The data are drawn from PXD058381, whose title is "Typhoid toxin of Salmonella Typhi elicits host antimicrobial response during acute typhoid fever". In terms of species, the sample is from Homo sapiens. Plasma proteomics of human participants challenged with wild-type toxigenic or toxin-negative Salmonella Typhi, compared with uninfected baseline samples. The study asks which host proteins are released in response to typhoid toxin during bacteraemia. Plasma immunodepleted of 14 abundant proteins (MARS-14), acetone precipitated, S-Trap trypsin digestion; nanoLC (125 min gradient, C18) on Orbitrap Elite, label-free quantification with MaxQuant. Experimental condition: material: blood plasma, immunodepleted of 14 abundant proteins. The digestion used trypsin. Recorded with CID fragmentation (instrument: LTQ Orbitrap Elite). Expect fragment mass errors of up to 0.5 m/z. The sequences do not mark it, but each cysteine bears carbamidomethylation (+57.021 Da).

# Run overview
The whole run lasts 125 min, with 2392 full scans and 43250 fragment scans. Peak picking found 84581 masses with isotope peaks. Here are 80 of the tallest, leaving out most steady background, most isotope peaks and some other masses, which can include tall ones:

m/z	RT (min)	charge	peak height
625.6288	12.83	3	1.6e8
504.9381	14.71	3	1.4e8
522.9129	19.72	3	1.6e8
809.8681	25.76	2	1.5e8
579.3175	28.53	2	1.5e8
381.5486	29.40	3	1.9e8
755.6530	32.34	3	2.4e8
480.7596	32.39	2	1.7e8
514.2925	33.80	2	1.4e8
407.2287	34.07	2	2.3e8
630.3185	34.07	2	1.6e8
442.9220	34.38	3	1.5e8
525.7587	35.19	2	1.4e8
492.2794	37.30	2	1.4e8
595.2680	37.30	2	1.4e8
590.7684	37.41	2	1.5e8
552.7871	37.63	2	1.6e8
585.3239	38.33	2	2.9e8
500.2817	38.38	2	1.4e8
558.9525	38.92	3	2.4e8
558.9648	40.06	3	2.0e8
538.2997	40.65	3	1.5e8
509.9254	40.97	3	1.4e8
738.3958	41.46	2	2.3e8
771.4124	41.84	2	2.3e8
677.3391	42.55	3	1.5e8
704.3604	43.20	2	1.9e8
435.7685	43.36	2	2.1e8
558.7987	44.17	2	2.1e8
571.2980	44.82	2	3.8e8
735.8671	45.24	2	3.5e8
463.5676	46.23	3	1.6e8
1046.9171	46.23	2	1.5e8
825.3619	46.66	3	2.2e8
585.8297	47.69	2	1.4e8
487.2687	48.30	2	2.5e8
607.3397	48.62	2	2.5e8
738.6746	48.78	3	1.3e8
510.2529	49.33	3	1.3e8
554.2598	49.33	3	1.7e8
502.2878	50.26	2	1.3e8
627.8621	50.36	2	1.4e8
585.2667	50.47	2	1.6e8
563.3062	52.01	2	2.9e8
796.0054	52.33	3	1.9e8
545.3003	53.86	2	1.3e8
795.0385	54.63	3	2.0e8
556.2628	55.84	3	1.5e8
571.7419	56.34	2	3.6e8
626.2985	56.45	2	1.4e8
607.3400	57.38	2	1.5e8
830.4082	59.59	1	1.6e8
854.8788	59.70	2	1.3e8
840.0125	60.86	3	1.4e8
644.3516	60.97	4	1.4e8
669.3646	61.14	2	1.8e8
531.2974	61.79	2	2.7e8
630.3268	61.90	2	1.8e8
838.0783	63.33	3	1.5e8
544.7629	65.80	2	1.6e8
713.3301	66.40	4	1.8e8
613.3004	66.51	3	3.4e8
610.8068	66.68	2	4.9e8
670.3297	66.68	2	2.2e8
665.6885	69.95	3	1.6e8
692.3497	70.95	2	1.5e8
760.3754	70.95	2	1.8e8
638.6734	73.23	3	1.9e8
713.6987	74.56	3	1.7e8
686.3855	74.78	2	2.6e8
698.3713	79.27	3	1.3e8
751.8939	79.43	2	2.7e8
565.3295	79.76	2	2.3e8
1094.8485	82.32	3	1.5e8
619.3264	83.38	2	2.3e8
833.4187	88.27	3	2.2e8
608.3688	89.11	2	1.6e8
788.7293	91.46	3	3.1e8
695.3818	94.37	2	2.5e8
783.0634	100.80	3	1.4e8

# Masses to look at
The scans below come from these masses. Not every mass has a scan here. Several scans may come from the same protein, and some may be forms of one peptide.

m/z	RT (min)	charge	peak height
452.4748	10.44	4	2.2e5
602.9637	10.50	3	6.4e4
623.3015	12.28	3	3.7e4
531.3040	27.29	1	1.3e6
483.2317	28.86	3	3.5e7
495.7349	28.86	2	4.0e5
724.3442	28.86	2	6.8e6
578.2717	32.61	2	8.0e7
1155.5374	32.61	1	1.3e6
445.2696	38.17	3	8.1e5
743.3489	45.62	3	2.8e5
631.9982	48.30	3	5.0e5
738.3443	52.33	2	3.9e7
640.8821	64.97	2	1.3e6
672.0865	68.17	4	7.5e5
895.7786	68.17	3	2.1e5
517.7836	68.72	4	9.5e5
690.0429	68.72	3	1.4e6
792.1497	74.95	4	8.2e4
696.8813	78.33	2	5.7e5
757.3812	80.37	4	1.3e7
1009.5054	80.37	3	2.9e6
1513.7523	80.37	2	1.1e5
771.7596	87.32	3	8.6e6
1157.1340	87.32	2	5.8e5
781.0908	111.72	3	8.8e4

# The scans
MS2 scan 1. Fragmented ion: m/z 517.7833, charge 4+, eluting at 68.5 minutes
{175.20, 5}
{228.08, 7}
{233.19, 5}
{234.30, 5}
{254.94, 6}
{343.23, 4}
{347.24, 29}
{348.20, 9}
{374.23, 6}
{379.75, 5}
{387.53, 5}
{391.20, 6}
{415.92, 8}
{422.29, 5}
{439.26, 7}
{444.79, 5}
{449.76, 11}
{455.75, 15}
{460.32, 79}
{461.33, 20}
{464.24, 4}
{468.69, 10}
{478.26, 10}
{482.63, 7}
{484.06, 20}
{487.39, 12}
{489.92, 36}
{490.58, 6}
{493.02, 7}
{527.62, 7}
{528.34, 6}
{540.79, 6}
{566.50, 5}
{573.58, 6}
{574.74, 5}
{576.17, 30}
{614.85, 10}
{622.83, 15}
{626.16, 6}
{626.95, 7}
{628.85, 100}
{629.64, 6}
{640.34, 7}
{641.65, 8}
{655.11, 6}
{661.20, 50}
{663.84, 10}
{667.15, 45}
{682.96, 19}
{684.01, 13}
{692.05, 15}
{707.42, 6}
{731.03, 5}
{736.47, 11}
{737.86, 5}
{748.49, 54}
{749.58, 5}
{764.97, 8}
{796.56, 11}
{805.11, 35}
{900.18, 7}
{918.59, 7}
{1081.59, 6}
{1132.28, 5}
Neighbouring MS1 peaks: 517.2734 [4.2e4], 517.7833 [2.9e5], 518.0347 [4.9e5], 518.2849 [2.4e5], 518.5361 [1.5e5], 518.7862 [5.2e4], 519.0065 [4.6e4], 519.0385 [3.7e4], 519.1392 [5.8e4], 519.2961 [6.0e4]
Leading candidate: SPYIDKITHYNYLILSK, 99%
Protein: Complement C5 (C5, P01031)
Annotated peaks: y2+ (234.30), y3+ (347.24), y11+++ (455.75), y4+ (460.32), b9++ (528.34), y9++ or b5+ (576.17), y15+++ (628.85), b16+++ (641.65), y16+++ (661.20), b11++ (667.15), y11++ (682.96), y6+ (736.47), b12++ (748.49), b13++ (805.11), b8+ (918.59)

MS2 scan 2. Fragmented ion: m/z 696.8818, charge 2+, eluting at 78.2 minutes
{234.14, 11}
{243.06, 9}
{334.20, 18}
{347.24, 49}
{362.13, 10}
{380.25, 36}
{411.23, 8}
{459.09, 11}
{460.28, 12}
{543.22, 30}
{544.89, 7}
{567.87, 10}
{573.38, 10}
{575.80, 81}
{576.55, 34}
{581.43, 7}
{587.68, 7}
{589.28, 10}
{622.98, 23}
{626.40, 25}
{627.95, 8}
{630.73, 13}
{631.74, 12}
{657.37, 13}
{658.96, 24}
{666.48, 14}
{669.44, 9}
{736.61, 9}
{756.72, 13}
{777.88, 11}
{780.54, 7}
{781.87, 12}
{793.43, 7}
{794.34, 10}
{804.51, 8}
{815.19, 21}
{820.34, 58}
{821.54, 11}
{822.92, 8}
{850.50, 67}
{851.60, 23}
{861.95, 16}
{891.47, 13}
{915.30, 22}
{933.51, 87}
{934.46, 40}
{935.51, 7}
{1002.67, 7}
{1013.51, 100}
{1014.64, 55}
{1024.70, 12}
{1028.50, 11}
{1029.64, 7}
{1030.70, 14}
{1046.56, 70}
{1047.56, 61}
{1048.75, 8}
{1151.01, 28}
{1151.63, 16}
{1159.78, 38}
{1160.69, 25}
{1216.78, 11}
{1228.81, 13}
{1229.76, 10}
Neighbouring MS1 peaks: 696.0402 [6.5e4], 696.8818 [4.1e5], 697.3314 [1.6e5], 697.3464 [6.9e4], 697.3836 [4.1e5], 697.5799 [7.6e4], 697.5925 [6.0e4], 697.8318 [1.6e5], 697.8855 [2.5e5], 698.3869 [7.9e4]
Relative to scan 1, this peptide measures about 675.36 Da lighter. Recurring here: that scan's y2+, y3+, y4+ and y6+. Moved by the same mass: scan 1's b8+ to 243.06 (b2+ here).
Leading candidate: (fo)-ITHYNYLILSK, 90%
Protein: Complement C5 (C5, P01031)
Annotated peaks: y2+ (234.14), b2+ (243.06), y3+ (347.24), b3-H2O+ (362.13), b3+ (380.25), y4+ (460.28), b4+ (543.22), y5+ (573.38), y9++ (575.80), y10++ (626.40), b5+ (657.37), y6+ (736.61), b6+ (820.34), b6+ isotope (821.54), y7+ (850.50), y7+ isotope (851.60), b7+ (933.51), b7+ isotope (934.46), y8+ (1013.51), y8+ isotope (1014.64), b8-H2O+ (1028.50), b8+ (1046.56), b9+ (1159.78), b9+ isotope (1160.69)

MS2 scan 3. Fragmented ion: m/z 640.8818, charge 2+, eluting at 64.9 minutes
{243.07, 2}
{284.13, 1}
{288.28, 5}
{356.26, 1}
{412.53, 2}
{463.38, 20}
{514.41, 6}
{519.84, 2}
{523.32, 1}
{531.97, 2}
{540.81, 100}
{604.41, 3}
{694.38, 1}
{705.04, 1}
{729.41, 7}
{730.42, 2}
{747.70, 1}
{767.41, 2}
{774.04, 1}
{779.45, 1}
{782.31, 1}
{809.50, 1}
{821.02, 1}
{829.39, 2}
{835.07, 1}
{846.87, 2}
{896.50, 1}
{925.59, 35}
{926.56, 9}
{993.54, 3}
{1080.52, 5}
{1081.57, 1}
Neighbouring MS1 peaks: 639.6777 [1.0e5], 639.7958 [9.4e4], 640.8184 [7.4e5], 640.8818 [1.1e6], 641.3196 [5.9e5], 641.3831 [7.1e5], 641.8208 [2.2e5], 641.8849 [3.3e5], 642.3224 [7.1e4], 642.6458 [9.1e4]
Leading candidate: (fo)-TLLPVSKPEIR, 80% / T(fo)LLPVSKPEIR, 5% / something else, 15%
The peaks do not settle the modification site.
Protein: Complement C5 (C5, P01031)
Annotated peaks for the leading candidate: y2+ (288.28), y8++ (463.38), y4+ (514.41), y6+ (729.41), y6+ isotope (730.42), y8+ (925.59), y8+ isotope (926.56), b9+ (993.54)

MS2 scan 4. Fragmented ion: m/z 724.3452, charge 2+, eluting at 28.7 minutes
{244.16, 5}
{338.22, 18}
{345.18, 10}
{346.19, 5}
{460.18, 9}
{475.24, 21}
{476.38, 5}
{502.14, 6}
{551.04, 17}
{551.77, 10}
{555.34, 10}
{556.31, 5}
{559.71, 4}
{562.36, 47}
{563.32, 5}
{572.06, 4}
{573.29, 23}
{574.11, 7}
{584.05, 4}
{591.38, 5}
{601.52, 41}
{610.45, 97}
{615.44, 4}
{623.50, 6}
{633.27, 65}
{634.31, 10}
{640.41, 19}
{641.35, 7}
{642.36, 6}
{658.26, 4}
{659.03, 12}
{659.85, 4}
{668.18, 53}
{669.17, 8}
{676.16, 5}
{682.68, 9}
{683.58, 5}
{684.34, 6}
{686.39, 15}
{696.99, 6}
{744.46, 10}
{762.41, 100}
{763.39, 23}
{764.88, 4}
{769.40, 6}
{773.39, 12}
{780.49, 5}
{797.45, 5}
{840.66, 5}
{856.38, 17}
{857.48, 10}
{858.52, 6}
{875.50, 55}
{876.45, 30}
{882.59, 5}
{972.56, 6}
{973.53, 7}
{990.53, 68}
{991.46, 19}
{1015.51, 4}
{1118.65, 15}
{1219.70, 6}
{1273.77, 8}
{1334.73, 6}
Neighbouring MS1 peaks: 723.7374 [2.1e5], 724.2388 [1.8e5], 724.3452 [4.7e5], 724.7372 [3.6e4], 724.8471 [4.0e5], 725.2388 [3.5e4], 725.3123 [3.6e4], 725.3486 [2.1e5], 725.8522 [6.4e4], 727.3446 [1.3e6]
Leading candidate: IDTQDIEASHYR, 99%
Protein: Complement C5 (C5, P01031)
Annotated peaks: y2+ (338.22), y3+ (475.24), y3+ isotope (476.38), y9-H2O++ (551.04), b5-H2O+ (555.34), y4+ (562.36), y4+ isotope (563.32), b5+ (573.29), b5+ isotope (574.11), y10-H2O++ (601.52), y10++ (610.45), y5-H2O+ (615.44), y5+ (633.27), y5+ isotope (634.31), y11-H2O++ (659.03), y11++ (668.18), b6+ (686.39), y6-H2O+ (744.46), y6+ (762.41), y6+ isotope (763.39), b7-H2O+ (797.45), y7+ (875.50), y7+ isotope (876.45), y8-H2O+ (972.56), y8+ (990.53), y8+ isotope (991.46), y9+ (1118.65), y10+ (1219.70), b11+ (1273.77), y11+ (1334.73)

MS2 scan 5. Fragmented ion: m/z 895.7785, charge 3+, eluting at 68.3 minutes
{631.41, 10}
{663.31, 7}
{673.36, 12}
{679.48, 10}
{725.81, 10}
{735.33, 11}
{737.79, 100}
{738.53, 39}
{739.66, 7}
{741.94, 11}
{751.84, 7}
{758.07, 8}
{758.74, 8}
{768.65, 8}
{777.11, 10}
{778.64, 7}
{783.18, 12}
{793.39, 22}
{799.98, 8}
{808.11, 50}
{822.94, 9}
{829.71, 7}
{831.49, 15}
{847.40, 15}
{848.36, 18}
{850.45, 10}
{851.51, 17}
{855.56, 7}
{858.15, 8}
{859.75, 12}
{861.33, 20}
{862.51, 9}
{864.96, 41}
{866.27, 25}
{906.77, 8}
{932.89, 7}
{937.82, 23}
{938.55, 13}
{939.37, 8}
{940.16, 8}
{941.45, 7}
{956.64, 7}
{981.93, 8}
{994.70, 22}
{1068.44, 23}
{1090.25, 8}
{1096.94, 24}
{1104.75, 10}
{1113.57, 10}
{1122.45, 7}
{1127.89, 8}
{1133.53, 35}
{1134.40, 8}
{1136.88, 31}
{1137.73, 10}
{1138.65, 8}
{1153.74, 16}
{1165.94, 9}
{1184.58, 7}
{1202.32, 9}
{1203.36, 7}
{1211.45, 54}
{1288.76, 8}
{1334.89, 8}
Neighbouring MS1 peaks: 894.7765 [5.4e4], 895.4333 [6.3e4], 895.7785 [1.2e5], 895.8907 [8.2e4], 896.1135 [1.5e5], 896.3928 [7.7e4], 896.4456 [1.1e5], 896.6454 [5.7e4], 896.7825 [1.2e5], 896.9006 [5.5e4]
Leading candidate: TYDNGFLFIHTDKPVYTPDQSVK, 99%
Protein: Complement C5 (C5, P01031)
Annotated peaks: y11++ (631.41), y6+ (673.36), b13++ (777.11), b7-H2O+ (793.39), y14++ (808.11), y15-H2O++ (855.56), b8-NH3+ (941.45), b16++ (956.64), y17++ (994.70), y18++ (1068.44), y19++ (1096.94), y10+ (1133.53), y10+ isotope (1134.40), y20++ (1153.74), y21++ (1211.45)

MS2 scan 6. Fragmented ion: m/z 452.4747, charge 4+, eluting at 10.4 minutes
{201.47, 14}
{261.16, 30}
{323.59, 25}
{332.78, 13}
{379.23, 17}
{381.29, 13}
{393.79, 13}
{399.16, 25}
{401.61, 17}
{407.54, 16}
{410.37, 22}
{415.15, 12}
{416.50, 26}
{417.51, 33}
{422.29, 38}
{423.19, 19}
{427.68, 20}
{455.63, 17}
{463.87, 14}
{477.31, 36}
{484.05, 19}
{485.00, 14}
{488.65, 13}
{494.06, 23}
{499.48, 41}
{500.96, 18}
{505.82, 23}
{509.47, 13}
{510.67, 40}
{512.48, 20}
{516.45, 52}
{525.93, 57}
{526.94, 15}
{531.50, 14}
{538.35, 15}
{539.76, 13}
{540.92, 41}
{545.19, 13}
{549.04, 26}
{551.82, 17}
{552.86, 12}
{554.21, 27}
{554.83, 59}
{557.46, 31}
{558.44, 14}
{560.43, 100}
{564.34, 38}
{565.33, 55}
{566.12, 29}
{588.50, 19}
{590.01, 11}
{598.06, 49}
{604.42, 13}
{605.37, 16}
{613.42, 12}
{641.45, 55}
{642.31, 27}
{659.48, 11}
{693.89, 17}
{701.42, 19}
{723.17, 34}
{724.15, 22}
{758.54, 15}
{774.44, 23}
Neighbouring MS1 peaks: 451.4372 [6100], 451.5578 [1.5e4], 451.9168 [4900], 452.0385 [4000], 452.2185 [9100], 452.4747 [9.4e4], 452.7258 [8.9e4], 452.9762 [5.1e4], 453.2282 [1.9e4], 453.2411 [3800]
Leading candidate: KFSYSSGHVHLSSENK, 99%
Protein: Complement C5 (C5, P01031)
Annotated peaks: y2+ (261.16), b7++ (379.23), y4+ (477.31), b14+++ (516.45), y9++ (525.93), y15+++ (560.43), y5+ (564.34), y11++ (598.06), y12++ (641.45), y13++ (723.17)

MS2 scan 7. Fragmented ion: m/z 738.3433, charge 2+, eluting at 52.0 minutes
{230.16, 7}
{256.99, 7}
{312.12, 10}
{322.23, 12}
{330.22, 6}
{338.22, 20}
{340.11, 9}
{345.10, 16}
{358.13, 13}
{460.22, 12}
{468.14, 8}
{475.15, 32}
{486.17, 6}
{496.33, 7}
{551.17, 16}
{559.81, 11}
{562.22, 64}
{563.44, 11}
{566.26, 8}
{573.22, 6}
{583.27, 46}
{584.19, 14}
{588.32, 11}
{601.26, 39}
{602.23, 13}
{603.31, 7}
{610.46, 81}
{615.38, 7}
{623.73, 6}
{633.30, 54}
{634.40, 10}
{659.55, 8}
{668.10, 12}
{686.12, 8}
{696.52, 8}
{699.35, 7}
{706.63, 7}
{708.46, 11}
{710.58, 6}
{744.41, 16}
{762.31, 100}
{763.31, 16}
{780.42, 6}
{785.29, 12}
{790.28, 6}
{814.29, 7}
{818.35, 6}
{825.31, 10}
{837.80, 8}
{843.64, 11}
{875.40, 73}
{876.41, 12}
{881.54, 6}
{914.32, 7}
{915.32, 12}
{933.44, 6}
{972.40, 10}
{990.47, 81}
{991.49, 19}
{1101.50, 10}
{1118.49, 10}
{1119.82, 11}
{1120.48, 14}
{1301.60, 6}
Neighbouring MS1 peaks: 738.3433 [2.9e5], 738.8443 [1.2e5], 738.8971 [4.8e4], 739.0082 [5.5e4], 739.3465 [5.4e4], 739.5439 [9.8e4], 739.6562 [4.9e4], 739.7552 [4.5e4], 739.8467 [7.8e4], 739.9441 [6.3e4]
Relative to scan 4, the neutral mass is about 28.00 Da heavier. The peaks in common include that scan's y4+, y5+, y6+, y7+, y8+, y9+, y10++ and y11++. Shifted by that mass: that scan's b5+ to 601.26, b11+ to 1301.60.
Leading candidate: (fo)-IDTQDIEASHYR, 85% / something else, 15%
Protein: Complement C5 (C5, P01031)
Annotated peaks: b2+ (256.99), a3+ (330.22), y2+ (338.22), b3-H2O+ (340.11), b3+ (358.13), b4-H2O+ (468.14), y3+ (475.15), b4+ (486.17), y9++ (559.81), y4+ (562.22), a5+ (573.22), b5-H2O+ (583.27), b5+ (601.26), b5+ isotope (602.23), y10++ (610.46), y5-H2O+ (615.38), y5+ (633.30), y5+ isotope (634.40), y11++ (668.10), y6-H2O+ (744.41), y6+ (762.31), y6+ isotope (763.31), b7-H2O+ (825.31), y7+ (875.40), y7+ isotope (876.41), b8+ (914.32), y8-H2O+ (972.40), y8+ (990.47), y8+ isotope (991.49), y9-NH3+ (1101.50), y9+ (1118.49), b10-H2O+ (1120.48), b11+ (1301.60)

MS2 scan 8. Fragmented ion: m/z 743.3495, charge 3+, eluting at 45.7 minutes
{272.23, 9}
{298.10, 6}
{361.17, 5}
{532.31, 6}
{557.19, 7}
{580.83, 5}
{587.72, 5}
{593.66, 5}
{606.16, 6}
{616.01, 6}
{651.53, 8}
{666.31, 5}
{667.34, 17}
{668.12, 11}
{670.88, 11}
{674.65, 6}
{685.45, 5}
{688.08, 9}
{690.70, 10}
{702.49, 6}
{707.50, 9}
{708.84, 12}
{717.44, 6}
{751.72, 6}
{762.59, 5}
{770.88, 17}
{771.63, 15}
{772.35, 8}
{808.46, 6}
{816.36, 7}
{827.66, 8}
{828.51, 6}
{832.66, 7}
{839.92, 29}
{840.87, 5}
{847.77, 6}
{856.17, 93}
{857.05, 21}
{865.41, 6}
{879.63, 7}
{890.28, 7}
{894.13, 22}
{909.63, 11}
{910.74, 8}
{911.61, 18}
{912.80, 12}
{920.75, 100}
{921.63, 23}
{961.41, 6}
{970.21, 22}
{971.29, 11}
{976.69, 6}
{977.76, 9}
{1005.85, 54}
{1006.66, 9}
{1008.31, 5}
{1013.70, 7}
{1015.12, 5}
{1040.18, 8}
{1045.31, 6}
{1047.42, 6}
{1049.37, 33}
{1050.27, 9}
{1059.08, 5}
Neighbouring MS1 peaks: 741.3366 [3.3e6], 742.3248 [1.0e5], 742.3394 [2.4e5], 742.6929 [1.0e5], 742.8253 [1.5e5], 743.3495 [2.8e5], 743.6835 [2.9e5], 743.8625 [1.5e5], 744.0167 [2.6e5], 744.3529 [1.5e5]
Leading candidate: MSAVEGICTSESPVIDHQGT(-h2o)K, 35% / MSAVEGICTSESPVID(-h2o)HQGTK, 25% / MSAVEGICTSES(-h2o)PVIDHQGTK, 15% / something else, 25%
The peaks do not settle the modification site.
Protein: Complement C5 (C5, P01031), if the peptide is right
Annotated peaks for the leading candidate: b3-H2O+ (272.23), y10++ (532.31), b6-H2O+ (557.19), y6+ (667.34), y19+++ (670.88), y13++ (690.70), y14++ (770.88), b15-H2O++ (772.35), y15++ (827.66), y16++ (856.17), y8+ (879.63), y17-H2O++ (911.61), y17++ (920.75), y18++ (970.21), y9+ (976.69), y19++ (1005.85), y20++ (1049.37)

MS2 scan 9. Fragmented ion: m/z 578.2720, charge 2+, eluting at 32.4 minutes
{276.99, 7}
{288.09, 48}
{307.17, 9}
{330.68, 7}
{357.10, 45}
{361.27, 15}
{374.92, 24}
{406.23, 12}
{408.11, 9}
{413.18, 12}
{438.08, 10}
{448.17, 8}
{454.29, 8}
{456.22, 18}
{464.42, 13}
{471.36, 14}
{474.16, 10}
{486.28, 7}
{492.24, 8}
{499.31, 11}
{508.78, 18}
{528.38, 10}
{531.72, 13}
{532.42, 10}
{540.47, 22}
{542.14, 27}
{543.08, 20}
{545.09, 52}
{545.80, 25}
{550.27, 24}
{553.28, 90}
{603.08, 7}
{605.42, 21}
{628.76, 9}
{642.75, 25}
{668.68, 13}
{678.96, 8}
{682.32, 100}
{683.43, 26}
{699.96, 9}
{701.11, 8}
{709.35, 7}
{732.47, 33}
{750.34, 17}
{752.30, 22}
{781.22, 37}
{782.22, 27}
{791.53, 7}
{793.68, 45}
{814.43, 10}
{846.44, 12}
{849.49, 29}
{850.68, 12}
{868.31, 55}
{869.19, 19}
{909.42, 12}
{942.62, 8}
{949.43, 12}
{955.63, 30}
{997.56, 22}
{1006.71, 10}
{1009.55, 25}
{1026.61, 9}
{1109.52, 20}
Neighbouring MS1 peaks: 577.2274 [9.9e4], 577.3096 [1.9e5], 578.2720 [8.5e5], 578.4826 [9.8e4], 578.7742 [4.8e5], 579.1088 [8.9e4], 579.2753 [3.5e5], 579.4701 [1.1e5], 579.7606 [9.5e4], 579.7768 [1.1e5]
Leading candidate: TGESVEFVCK, 99%
Protein: Complement factor H (CFH, P08603)
Annotated peaks: b3+ (288.09), y2+ (307.17), b4-H2O+ (357.10), y3+ (406.23), b5-H2O+ (456.22), b5+ (474.16), y8++ (499.31), y4+ (553.28), b6+ (603.08), y5+ (682.32), y5+ isotope (683.43), b7+ (750.34), y6+ (781.22), b8+ (849.49), b8+ isotope (850.68), y7+ (868.31), y7+ isotope (869.19), y8+ (997.56), b9+ (1009.55)

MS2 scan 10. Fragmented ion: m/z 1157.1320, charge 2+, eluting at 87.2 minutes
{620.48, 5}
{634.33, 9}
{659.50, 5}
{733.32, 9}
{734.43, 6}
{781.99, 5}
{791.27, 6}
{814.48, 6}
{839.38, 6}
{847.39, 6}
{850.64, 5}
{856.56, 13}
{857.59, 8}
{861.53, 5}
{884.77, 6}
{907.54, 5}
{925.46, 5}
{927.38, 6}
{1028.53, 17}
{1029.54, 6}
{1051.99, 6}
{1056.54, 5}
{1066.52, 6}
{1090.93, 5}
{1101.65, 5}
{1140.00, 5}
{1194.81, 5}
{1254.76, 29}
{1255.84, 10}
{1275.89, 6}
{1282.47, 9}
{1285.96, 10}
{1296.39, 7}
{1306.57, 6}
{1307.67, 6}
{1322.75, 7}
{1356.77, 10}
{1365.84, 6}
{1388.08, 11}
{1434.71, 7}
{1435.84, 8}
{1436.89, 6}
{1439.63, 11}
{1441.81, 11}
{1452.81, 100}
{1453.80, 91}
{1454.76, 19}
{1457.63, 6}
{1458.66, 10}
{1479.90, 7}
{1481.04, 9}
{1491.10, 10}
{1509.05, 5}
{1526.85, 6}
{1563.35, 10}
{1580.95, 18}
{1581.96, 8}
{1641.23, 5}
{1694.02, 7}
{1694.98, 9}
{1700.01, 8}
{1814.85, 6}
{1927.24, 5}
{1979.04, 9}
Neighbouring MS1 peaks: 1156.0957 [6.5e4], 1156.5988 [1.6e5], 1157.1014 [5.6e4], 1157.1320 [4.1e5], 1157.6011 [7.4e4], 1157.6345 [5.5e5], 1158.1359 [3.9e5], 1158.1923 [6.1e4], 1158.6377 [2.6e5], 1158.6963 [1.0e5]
Leading candidate: VYVEELKPTPEGDLEILLQK, 90%
Protein: Beta-lactoglobulin (LGB, P02754, Bos taurus), a common contaminant
Annotated peaks: b5+ (620.48), b6+ (733.32), y14++ (791.27), y7+ (856.56), y7+ isotope (857.59), b7+ (861.53), y9+ (1028.53), y9+ isotope (1029.54), y11+ (1254.76), y11+ isotope (1255.84), y13-H2O+ (1434.71), y13-NH3+ (1435.84), y13-NH3+ isotope (1436.89), b13-H2O+ (1439.63), y13+ (1452.81), y13+ isotope (1453.80), b13+ (1457.63), y14+ (1580.95), y14+ isotope (1581.96), y15+ (1694.02), y15+ isotope (1694.98), b15+ (1700.01)

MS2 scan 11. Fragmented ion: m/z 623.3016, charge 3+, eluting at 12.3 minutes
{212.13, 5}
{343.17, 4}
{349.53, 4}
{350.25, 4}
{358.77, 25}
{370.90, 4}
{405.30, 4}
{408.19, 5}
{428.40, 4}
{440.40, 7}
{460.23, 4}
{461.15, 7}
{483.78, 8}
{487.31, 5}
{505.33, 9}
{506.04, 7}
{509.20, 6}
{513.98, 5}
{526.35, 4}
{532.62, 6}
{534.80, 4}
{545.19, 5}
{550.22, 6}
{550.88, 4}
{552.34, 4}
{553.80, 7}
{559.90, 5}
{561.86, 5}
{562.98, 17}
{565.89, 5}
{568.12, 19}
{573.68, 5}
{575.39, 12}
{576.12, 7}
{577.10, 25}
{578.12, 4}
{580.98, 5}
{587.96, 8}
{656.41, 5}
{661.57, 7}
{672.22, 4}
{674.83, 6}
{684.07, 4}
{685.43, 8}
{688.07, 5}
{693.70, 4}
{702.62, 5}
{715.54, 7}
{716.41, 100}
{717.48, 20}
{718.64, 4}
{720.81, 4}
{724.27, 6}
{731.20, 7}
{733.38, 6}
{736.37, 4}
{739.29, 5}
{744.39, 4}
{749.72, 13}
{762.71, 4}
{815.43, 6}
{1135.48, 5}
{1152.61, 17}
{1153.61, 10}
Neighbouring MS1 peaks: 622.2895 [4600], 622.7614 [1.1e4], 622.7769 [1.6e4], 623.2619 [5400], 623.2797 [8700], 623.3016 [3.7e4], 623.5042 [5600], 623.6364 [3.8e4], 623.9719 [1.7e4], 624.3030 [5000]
Leading candidate: (fo)-DNLQHKDSSVPNTGTAR, 75% / something else, 25%
Protein: Complement C5 (C5, P01031), if the peptide is right
Annotated peaks: a3+ (343.17), y7++ (358.77), b8++ (483.78), y5+ (505.33), b10++ (577.10), y13++ (685.43), y7+ (716.41), y7+ isotope (717.48), y14++ (749.72), y8+ (815.43), b10+ (1152.61), b10+ isotope (1153.61)

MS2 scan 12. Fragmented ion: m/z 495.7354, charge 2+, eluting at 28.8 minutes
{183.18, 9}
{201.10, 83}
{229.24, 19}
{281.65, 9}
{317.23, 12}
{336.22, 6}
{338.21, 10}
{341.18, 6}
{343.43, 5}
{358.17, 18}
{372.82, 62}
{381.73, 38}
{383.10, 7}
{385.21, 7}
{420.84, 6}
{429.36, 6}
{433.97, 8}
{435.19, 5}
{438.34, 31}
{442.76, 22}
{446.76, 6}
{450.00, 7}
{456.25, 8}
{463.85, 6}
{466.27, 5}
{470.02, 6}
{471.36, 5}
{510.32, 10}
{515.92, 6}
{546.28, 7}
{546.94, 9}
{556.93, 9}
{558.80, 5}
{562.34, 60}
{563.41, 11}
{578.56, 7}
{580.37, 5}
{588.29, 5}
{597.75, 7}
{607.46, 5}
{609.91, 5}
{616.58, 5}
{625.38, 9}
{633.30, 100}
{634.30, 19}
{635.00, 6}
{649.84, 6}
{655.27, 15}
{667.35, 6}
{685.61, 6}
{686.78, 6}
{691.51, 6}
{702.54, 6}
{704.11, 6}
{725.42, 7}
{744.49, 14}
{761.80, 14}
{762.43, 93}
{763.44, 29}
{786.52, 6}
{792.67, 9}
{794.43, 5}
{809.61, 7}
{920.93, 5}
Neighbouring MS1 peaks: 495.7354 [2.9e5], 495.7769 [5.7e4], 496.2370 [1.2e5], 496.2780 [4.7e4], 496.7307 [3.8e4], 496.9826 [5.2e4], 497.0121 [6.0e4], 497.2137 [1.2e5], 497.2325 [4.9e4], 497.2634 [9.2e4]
Compared with scan 4, this peptide measures about 457.22 Da lighter. The two peak together, so the shorter may have broken off the longer in the ion source. Recurring here: scan 4's y2+, y4+, y5+ and y6+. Shifted by that mass, divided by the ion's charge: that scan's b6+ to 229.24 (b2+ here), y10++ to 381.73 (y6++ here).
Leading candidate: DIEASHYR, 99%
Protein: Complement C5 (C5, P01031)
Annotated peaks: a2+ (201.10), b2+ (229.24), y4++ (281.65), y5++ (317.23), y2+ (338.21), b3+ (358.17), y6-H2O++ (372.82), y6++ (381.73), y7++ (438.34), y4+ (562.34), y4+ isotope (563.41), a6+ (625.38), y5+ (633.30), y5+ isotope (634.30), y6+ (762.43), y6+ isotope (763.44)

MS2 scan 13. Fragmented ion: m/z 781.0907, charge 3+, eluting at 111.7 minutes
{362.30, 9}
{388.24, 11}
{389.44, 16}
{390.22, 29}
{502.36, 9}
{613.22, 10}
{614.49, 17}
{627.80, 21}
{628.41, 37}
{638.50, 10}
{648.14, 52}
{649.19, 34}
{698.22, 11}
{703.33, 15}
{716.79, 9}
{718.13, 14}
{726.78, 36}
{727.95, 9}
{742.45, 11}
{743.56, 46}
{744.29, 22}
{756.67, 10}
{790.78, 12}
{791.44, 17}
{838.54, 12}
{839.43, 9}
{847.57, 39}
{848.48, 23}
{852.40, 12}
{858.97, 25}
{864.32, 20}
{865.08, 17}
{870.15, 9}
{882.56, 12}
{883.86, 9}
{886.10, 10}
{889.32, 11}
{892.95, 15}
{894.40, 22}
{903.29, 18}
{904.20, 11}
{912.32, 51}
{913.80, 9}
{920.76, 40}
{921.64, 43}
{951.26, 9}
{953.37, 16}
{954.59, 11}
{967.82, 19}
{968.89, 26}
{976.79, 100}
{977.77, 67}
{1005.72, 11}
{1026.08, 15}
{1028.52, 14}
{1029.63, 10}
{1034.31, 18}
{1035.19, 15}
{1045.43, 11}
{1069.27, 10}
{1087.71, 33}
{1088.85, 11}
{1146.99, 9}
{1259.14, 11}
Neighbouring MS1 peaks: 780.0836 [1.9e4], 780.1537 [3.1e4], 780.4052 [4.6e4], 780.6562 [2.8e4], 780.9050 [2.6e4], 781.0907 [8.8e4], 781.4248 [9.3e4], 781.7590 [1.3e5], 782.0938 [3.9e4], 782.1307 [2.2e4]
Against scan 10, this peptide measures about 28.00 Da heavier. Recurring here: that scan's y9+. Moved by the same mass: that scan's b5+ to 648.14, b7+ to 889.32.
Leading candidate: (fo)-VYVEELKPTPEGDLEILLQK, 80% / something else, 20%
Protein: Beta-lactoglobulin (LGB, P02754, Bos taurus), a common contaminant, if the peptide is right
Annotated peaks: a3+ (362.30), y3+ (388.24), b3+ (390.22), y5+ (614.49), y11++ (627.80), b5+ (648.14), y13++ (726.78), y6+ (743.56), y7-H2O+ or y15-H2O++ (838.54), y15++ (847.57), b15++ (864.32), b7+ (889.32), y16++ (912.32), b16++ (920.76), y17++ (976.79), y18++ (1026.08), y9+ (1028.52), y9+ isotope (1029.63), b18++ (1034.31), b9+ (1087.71), b9+ isotope (1088.85)

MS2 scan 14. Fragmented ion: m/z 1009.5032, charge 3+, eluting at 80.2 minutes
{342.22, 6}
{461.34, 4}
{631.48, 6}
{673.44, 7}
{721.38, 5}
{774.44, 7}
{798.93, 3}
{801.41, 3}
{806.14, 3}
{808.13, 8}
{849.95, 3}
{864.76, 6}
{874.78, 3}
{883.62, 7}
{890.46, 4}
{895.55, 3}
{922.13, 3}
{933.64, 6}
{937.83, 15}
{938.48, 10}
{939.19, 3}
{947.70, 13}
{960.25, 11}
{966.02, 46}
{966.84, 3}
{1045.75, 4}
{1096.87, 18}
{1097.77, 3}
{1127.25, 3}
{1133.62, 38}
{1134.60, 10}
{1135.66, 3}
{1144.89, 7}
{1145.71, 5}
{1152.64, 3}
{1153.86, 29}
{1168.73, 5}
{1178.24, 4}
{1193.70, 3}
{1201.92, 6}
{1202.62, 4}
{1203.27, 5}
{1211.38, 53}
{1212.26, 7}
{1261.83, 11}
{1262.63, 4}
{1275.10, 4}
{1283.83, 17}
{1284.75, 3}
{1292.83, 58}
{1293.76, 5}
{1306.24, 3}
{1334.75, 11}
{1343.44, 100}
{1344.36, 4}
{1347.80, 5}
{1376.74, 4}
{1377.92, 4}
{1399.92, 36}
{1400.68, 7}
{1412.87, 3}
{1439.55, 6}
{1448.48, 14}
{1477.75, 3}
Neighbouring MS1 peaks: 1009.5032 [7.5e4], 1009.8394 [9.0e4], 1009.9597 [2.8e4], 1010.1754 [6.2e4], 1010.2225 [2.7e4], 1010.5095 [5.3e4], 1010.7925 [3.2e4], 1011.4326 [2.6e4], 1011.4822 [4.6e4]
Relative to scan 5, the neutral mass is about 341.17 Da heavier. Shared peaks include that scan's y6+, y10+, y11++, y19++, y20++ and y21++. Moved by the same mass, divided by the ion's charge: scan 5's b13++ to 947.70 (b16++ here), b16++ to 1127.25 (b19++ here).
Leading candidate: MPITYDNGFLFIHTDKPVYTPDQSVK, 99%
Protein: Complement C5 (C5, P01031)
Annotated peaks: b3+ (342.22), y4+ (461.34), y11++ (631.48), y6+ (673.44), b6+ (721.38), y7+ (774.44), y14++ or y21+++ (808.13), y15++ (864.76), b15++ (883.62), y16++ (937.83), b16++ (947.70), y25+++ (966.02), b18++ (1045.75), y19++ (1096.87), b19++ (1127.25), y10+ (1133.62), b10+ (1152.64), y20++ (1153.86), y21++ (1211.38), y11+ (1261.83), y11+ isotope (1262.63), b22++ or y22-H2O++ (1283.83), y22++ (1292.83), y23++ (1343.44), b23++ (1347.80), y12+ (1376.74), y12+ isotope (1377.92), y24++ (1399.92), b12+ (1412.87), y25++ (1448.48), y13+ (1477.75)

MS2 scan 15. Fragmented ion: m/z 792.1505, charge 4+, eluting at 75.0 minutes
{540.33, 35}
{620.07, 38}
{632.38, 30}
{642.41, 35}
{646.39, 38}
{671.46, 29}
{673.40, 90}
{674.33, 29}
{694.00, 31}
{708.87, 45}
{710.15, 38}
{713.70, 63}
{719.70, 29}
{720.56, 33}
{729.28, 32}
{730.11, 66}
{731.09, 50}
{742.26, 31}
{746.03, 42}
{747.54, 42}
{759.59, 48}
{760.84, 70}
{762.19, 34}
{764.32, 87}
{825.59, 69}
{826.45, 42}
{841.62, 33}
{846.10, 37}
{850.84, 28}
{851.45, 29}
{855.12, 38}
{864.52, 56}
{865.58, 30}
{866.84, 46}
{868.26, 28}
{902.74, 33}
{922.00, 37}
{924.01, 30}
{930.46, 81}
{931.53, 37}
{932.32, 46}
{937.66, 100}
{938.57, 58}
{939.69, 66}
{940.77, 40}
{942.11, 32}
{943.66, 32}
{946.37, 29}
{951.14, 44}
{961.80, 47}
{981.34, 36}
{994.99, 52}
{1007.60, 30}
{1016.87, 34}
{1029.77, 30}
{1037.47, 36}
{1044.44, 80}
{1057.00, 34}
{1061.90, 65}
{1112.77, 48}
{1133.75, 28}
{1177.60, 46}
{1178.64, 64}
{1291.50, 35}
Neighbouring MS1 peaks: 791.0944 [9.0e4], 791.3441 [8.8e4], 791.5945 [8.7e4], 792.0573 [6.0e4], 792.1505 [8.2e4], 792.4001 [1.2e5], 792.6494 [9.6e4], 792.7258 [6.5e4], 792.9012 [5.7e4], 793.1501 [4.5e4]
Leading candidate: RMPITYDN(-nh3)GFLFIHTDKPVYTPDQSVK, 35% / something else, 65%
Protein: Complement C5 (C5, P01031), if the peptide is right
Annotated peaks: y6+ (673.40), y6+ isotope (674.33), y22-H2O+++ or y22-NH3+++ (850.84), y15++ or b22+++ (864.52), y8+ (937.66), y8+ isotope (938.57), y17++ (994.99), b26+++ (1007.60), y10+ (1133.75), b10+ (1178.64)

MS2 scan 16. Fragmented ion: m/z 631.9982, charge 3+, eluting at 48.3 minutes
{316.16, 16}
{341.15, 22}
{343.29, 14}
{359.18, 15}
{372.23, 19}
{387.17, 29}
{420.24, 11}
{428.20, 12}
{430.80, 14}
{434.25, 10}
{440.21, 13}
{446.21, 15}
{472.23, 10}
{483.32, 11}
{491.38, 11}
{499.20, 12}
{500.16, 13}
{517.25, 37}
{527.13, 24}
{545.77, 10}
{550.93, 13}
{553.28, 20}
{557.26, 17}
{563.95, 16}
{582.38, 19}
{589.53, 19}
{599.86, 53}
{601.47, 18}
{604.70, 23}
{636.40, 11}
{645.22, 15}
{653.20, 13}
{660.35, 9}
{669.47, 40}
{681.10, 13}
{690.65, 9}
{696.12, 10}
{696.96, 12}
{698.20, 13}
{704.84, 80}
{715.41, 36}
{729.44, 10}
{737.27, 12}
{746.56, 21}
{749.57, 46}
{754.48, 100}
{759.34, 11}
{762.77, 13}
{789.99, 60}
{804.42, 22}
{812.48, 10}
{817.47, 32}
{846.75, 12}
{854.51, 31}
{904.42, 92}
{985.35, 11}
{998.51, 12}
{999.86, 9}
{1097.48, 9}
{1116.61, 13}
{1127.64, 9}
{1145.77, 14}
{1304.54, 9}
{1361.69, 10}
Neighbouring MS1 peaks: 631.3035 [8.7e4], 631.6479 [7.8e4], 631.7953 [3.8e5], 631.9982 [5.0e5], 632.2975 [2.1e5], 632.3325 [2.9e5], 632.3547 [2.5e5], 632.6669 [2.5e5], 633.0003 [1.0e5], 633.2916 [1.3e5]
Leading candidate: (fo)-TGEAVAEKDSEITFIKK, 75% / T(fo)GEAVAEKDSEITFIKK, 10% / something else, 15%
The peaks do not settle the modification site.
Protein: Complement C5 (C5, P01031)
Annotated peaks for the leading candidate: b3+ (316.16), a4+ (359.18), b4+ (387.17), y8++ (483.32), y4-H2O+ (517.25), y14+++ (527.13), b6+ (557.26), y5+ (636.40), y11++ (669.47), y12++ (704.84), y6+ (749.57), y13++ (754.48), y14++ (789.99), y15++ (854.51), b10-H2O+ (998.51)

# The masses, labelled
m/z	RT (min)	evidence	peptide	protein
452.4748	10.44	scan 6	KFSYSSGHVHLSSENK	C5
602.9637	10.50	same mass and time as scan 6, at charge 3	KFSYSSGHVHLSSENK	C5
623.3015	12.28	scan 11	(fo)-DNLQHKDSSVPNTGTAR (uncertain)	C5, if the peptide is right
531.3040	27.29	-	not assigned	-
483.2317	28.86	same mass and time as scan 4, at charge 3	IDTQDIEASHYR	C5
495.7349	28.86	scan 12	DIEASHYR	C5
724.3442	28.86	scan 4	IDTQDIEASHYR	C5
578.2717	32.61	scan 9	TGESVEFVCK	CFH
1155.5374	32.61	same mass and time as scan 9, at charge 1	TGESVEFVCK	CFH
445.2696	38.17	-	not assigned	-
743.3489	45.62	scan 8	MSAVEGICTSESPVIDHQGT(-h2o)K (only a guess)	C5, if the peptide is right
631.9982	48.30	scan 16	(fo)-TGEAVAEKDSEITFIKK (site uncertain)	C5
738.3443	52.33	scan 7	(fo)-IDTQDIEASHYR	C5
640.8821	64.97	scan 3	(fo)-TLLPVSKPEIR (site uncertain)	C5
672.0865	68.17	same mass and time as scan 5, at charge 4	TYDNGFLFIHTDKPVYTPDQSVK	C5
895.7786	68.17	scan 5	TYDNGFLFIHTDKPVYTPDQSVK	C5
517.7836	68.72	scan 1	SPYIDKITHYNYLILSK	C5
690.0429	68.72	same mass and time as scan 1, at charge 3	SPYIDKITHYNYLILSK	C5
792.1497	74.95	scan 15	RMPITYDN(-nh3)GFLFIHTDKPVYTPDQSVK (only a guess)	C5, if the peptide is right
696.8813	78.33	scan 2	(fo)-ITHYNYLILSK	C5
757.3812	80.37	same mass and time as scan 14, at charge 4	MPITYDNGFLFIHTDKPVYTPDQSVK	C5
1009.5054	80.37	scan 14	MPITYDNGFLFIHTDKPVYTPDQSVK	C5
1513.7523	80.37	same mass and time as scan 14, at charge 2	MPITYDNGFLFIHTDKPVYTPDQSVK	C5
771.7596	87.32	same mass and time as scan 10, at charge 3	VYVEELKPTPEGDLEILLQK	LGB of Bos taurus, a contaminant
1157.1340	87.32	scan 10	VYVEELKPTPEGDLEILLQK	LGB of Bos taurus, a contaminant
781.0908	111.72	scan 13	(fo)-VYVEELKPTPEGDLEILLQK (uncertain)	LGB of Bos taurus, a contaminant, if the peptide is right

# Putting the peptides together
- Scans 1, 2, 3, 4, 5, 6, 7, 12, 14 and 16: 9 peptides of Complement C5 (C5, P01031). These scans cover residues 63-78, 117-142, 490-506, 756-766, 1381-1392 and 1587-1603 of its 1676 residues. Scans 8, 11 and 15 may belong here too.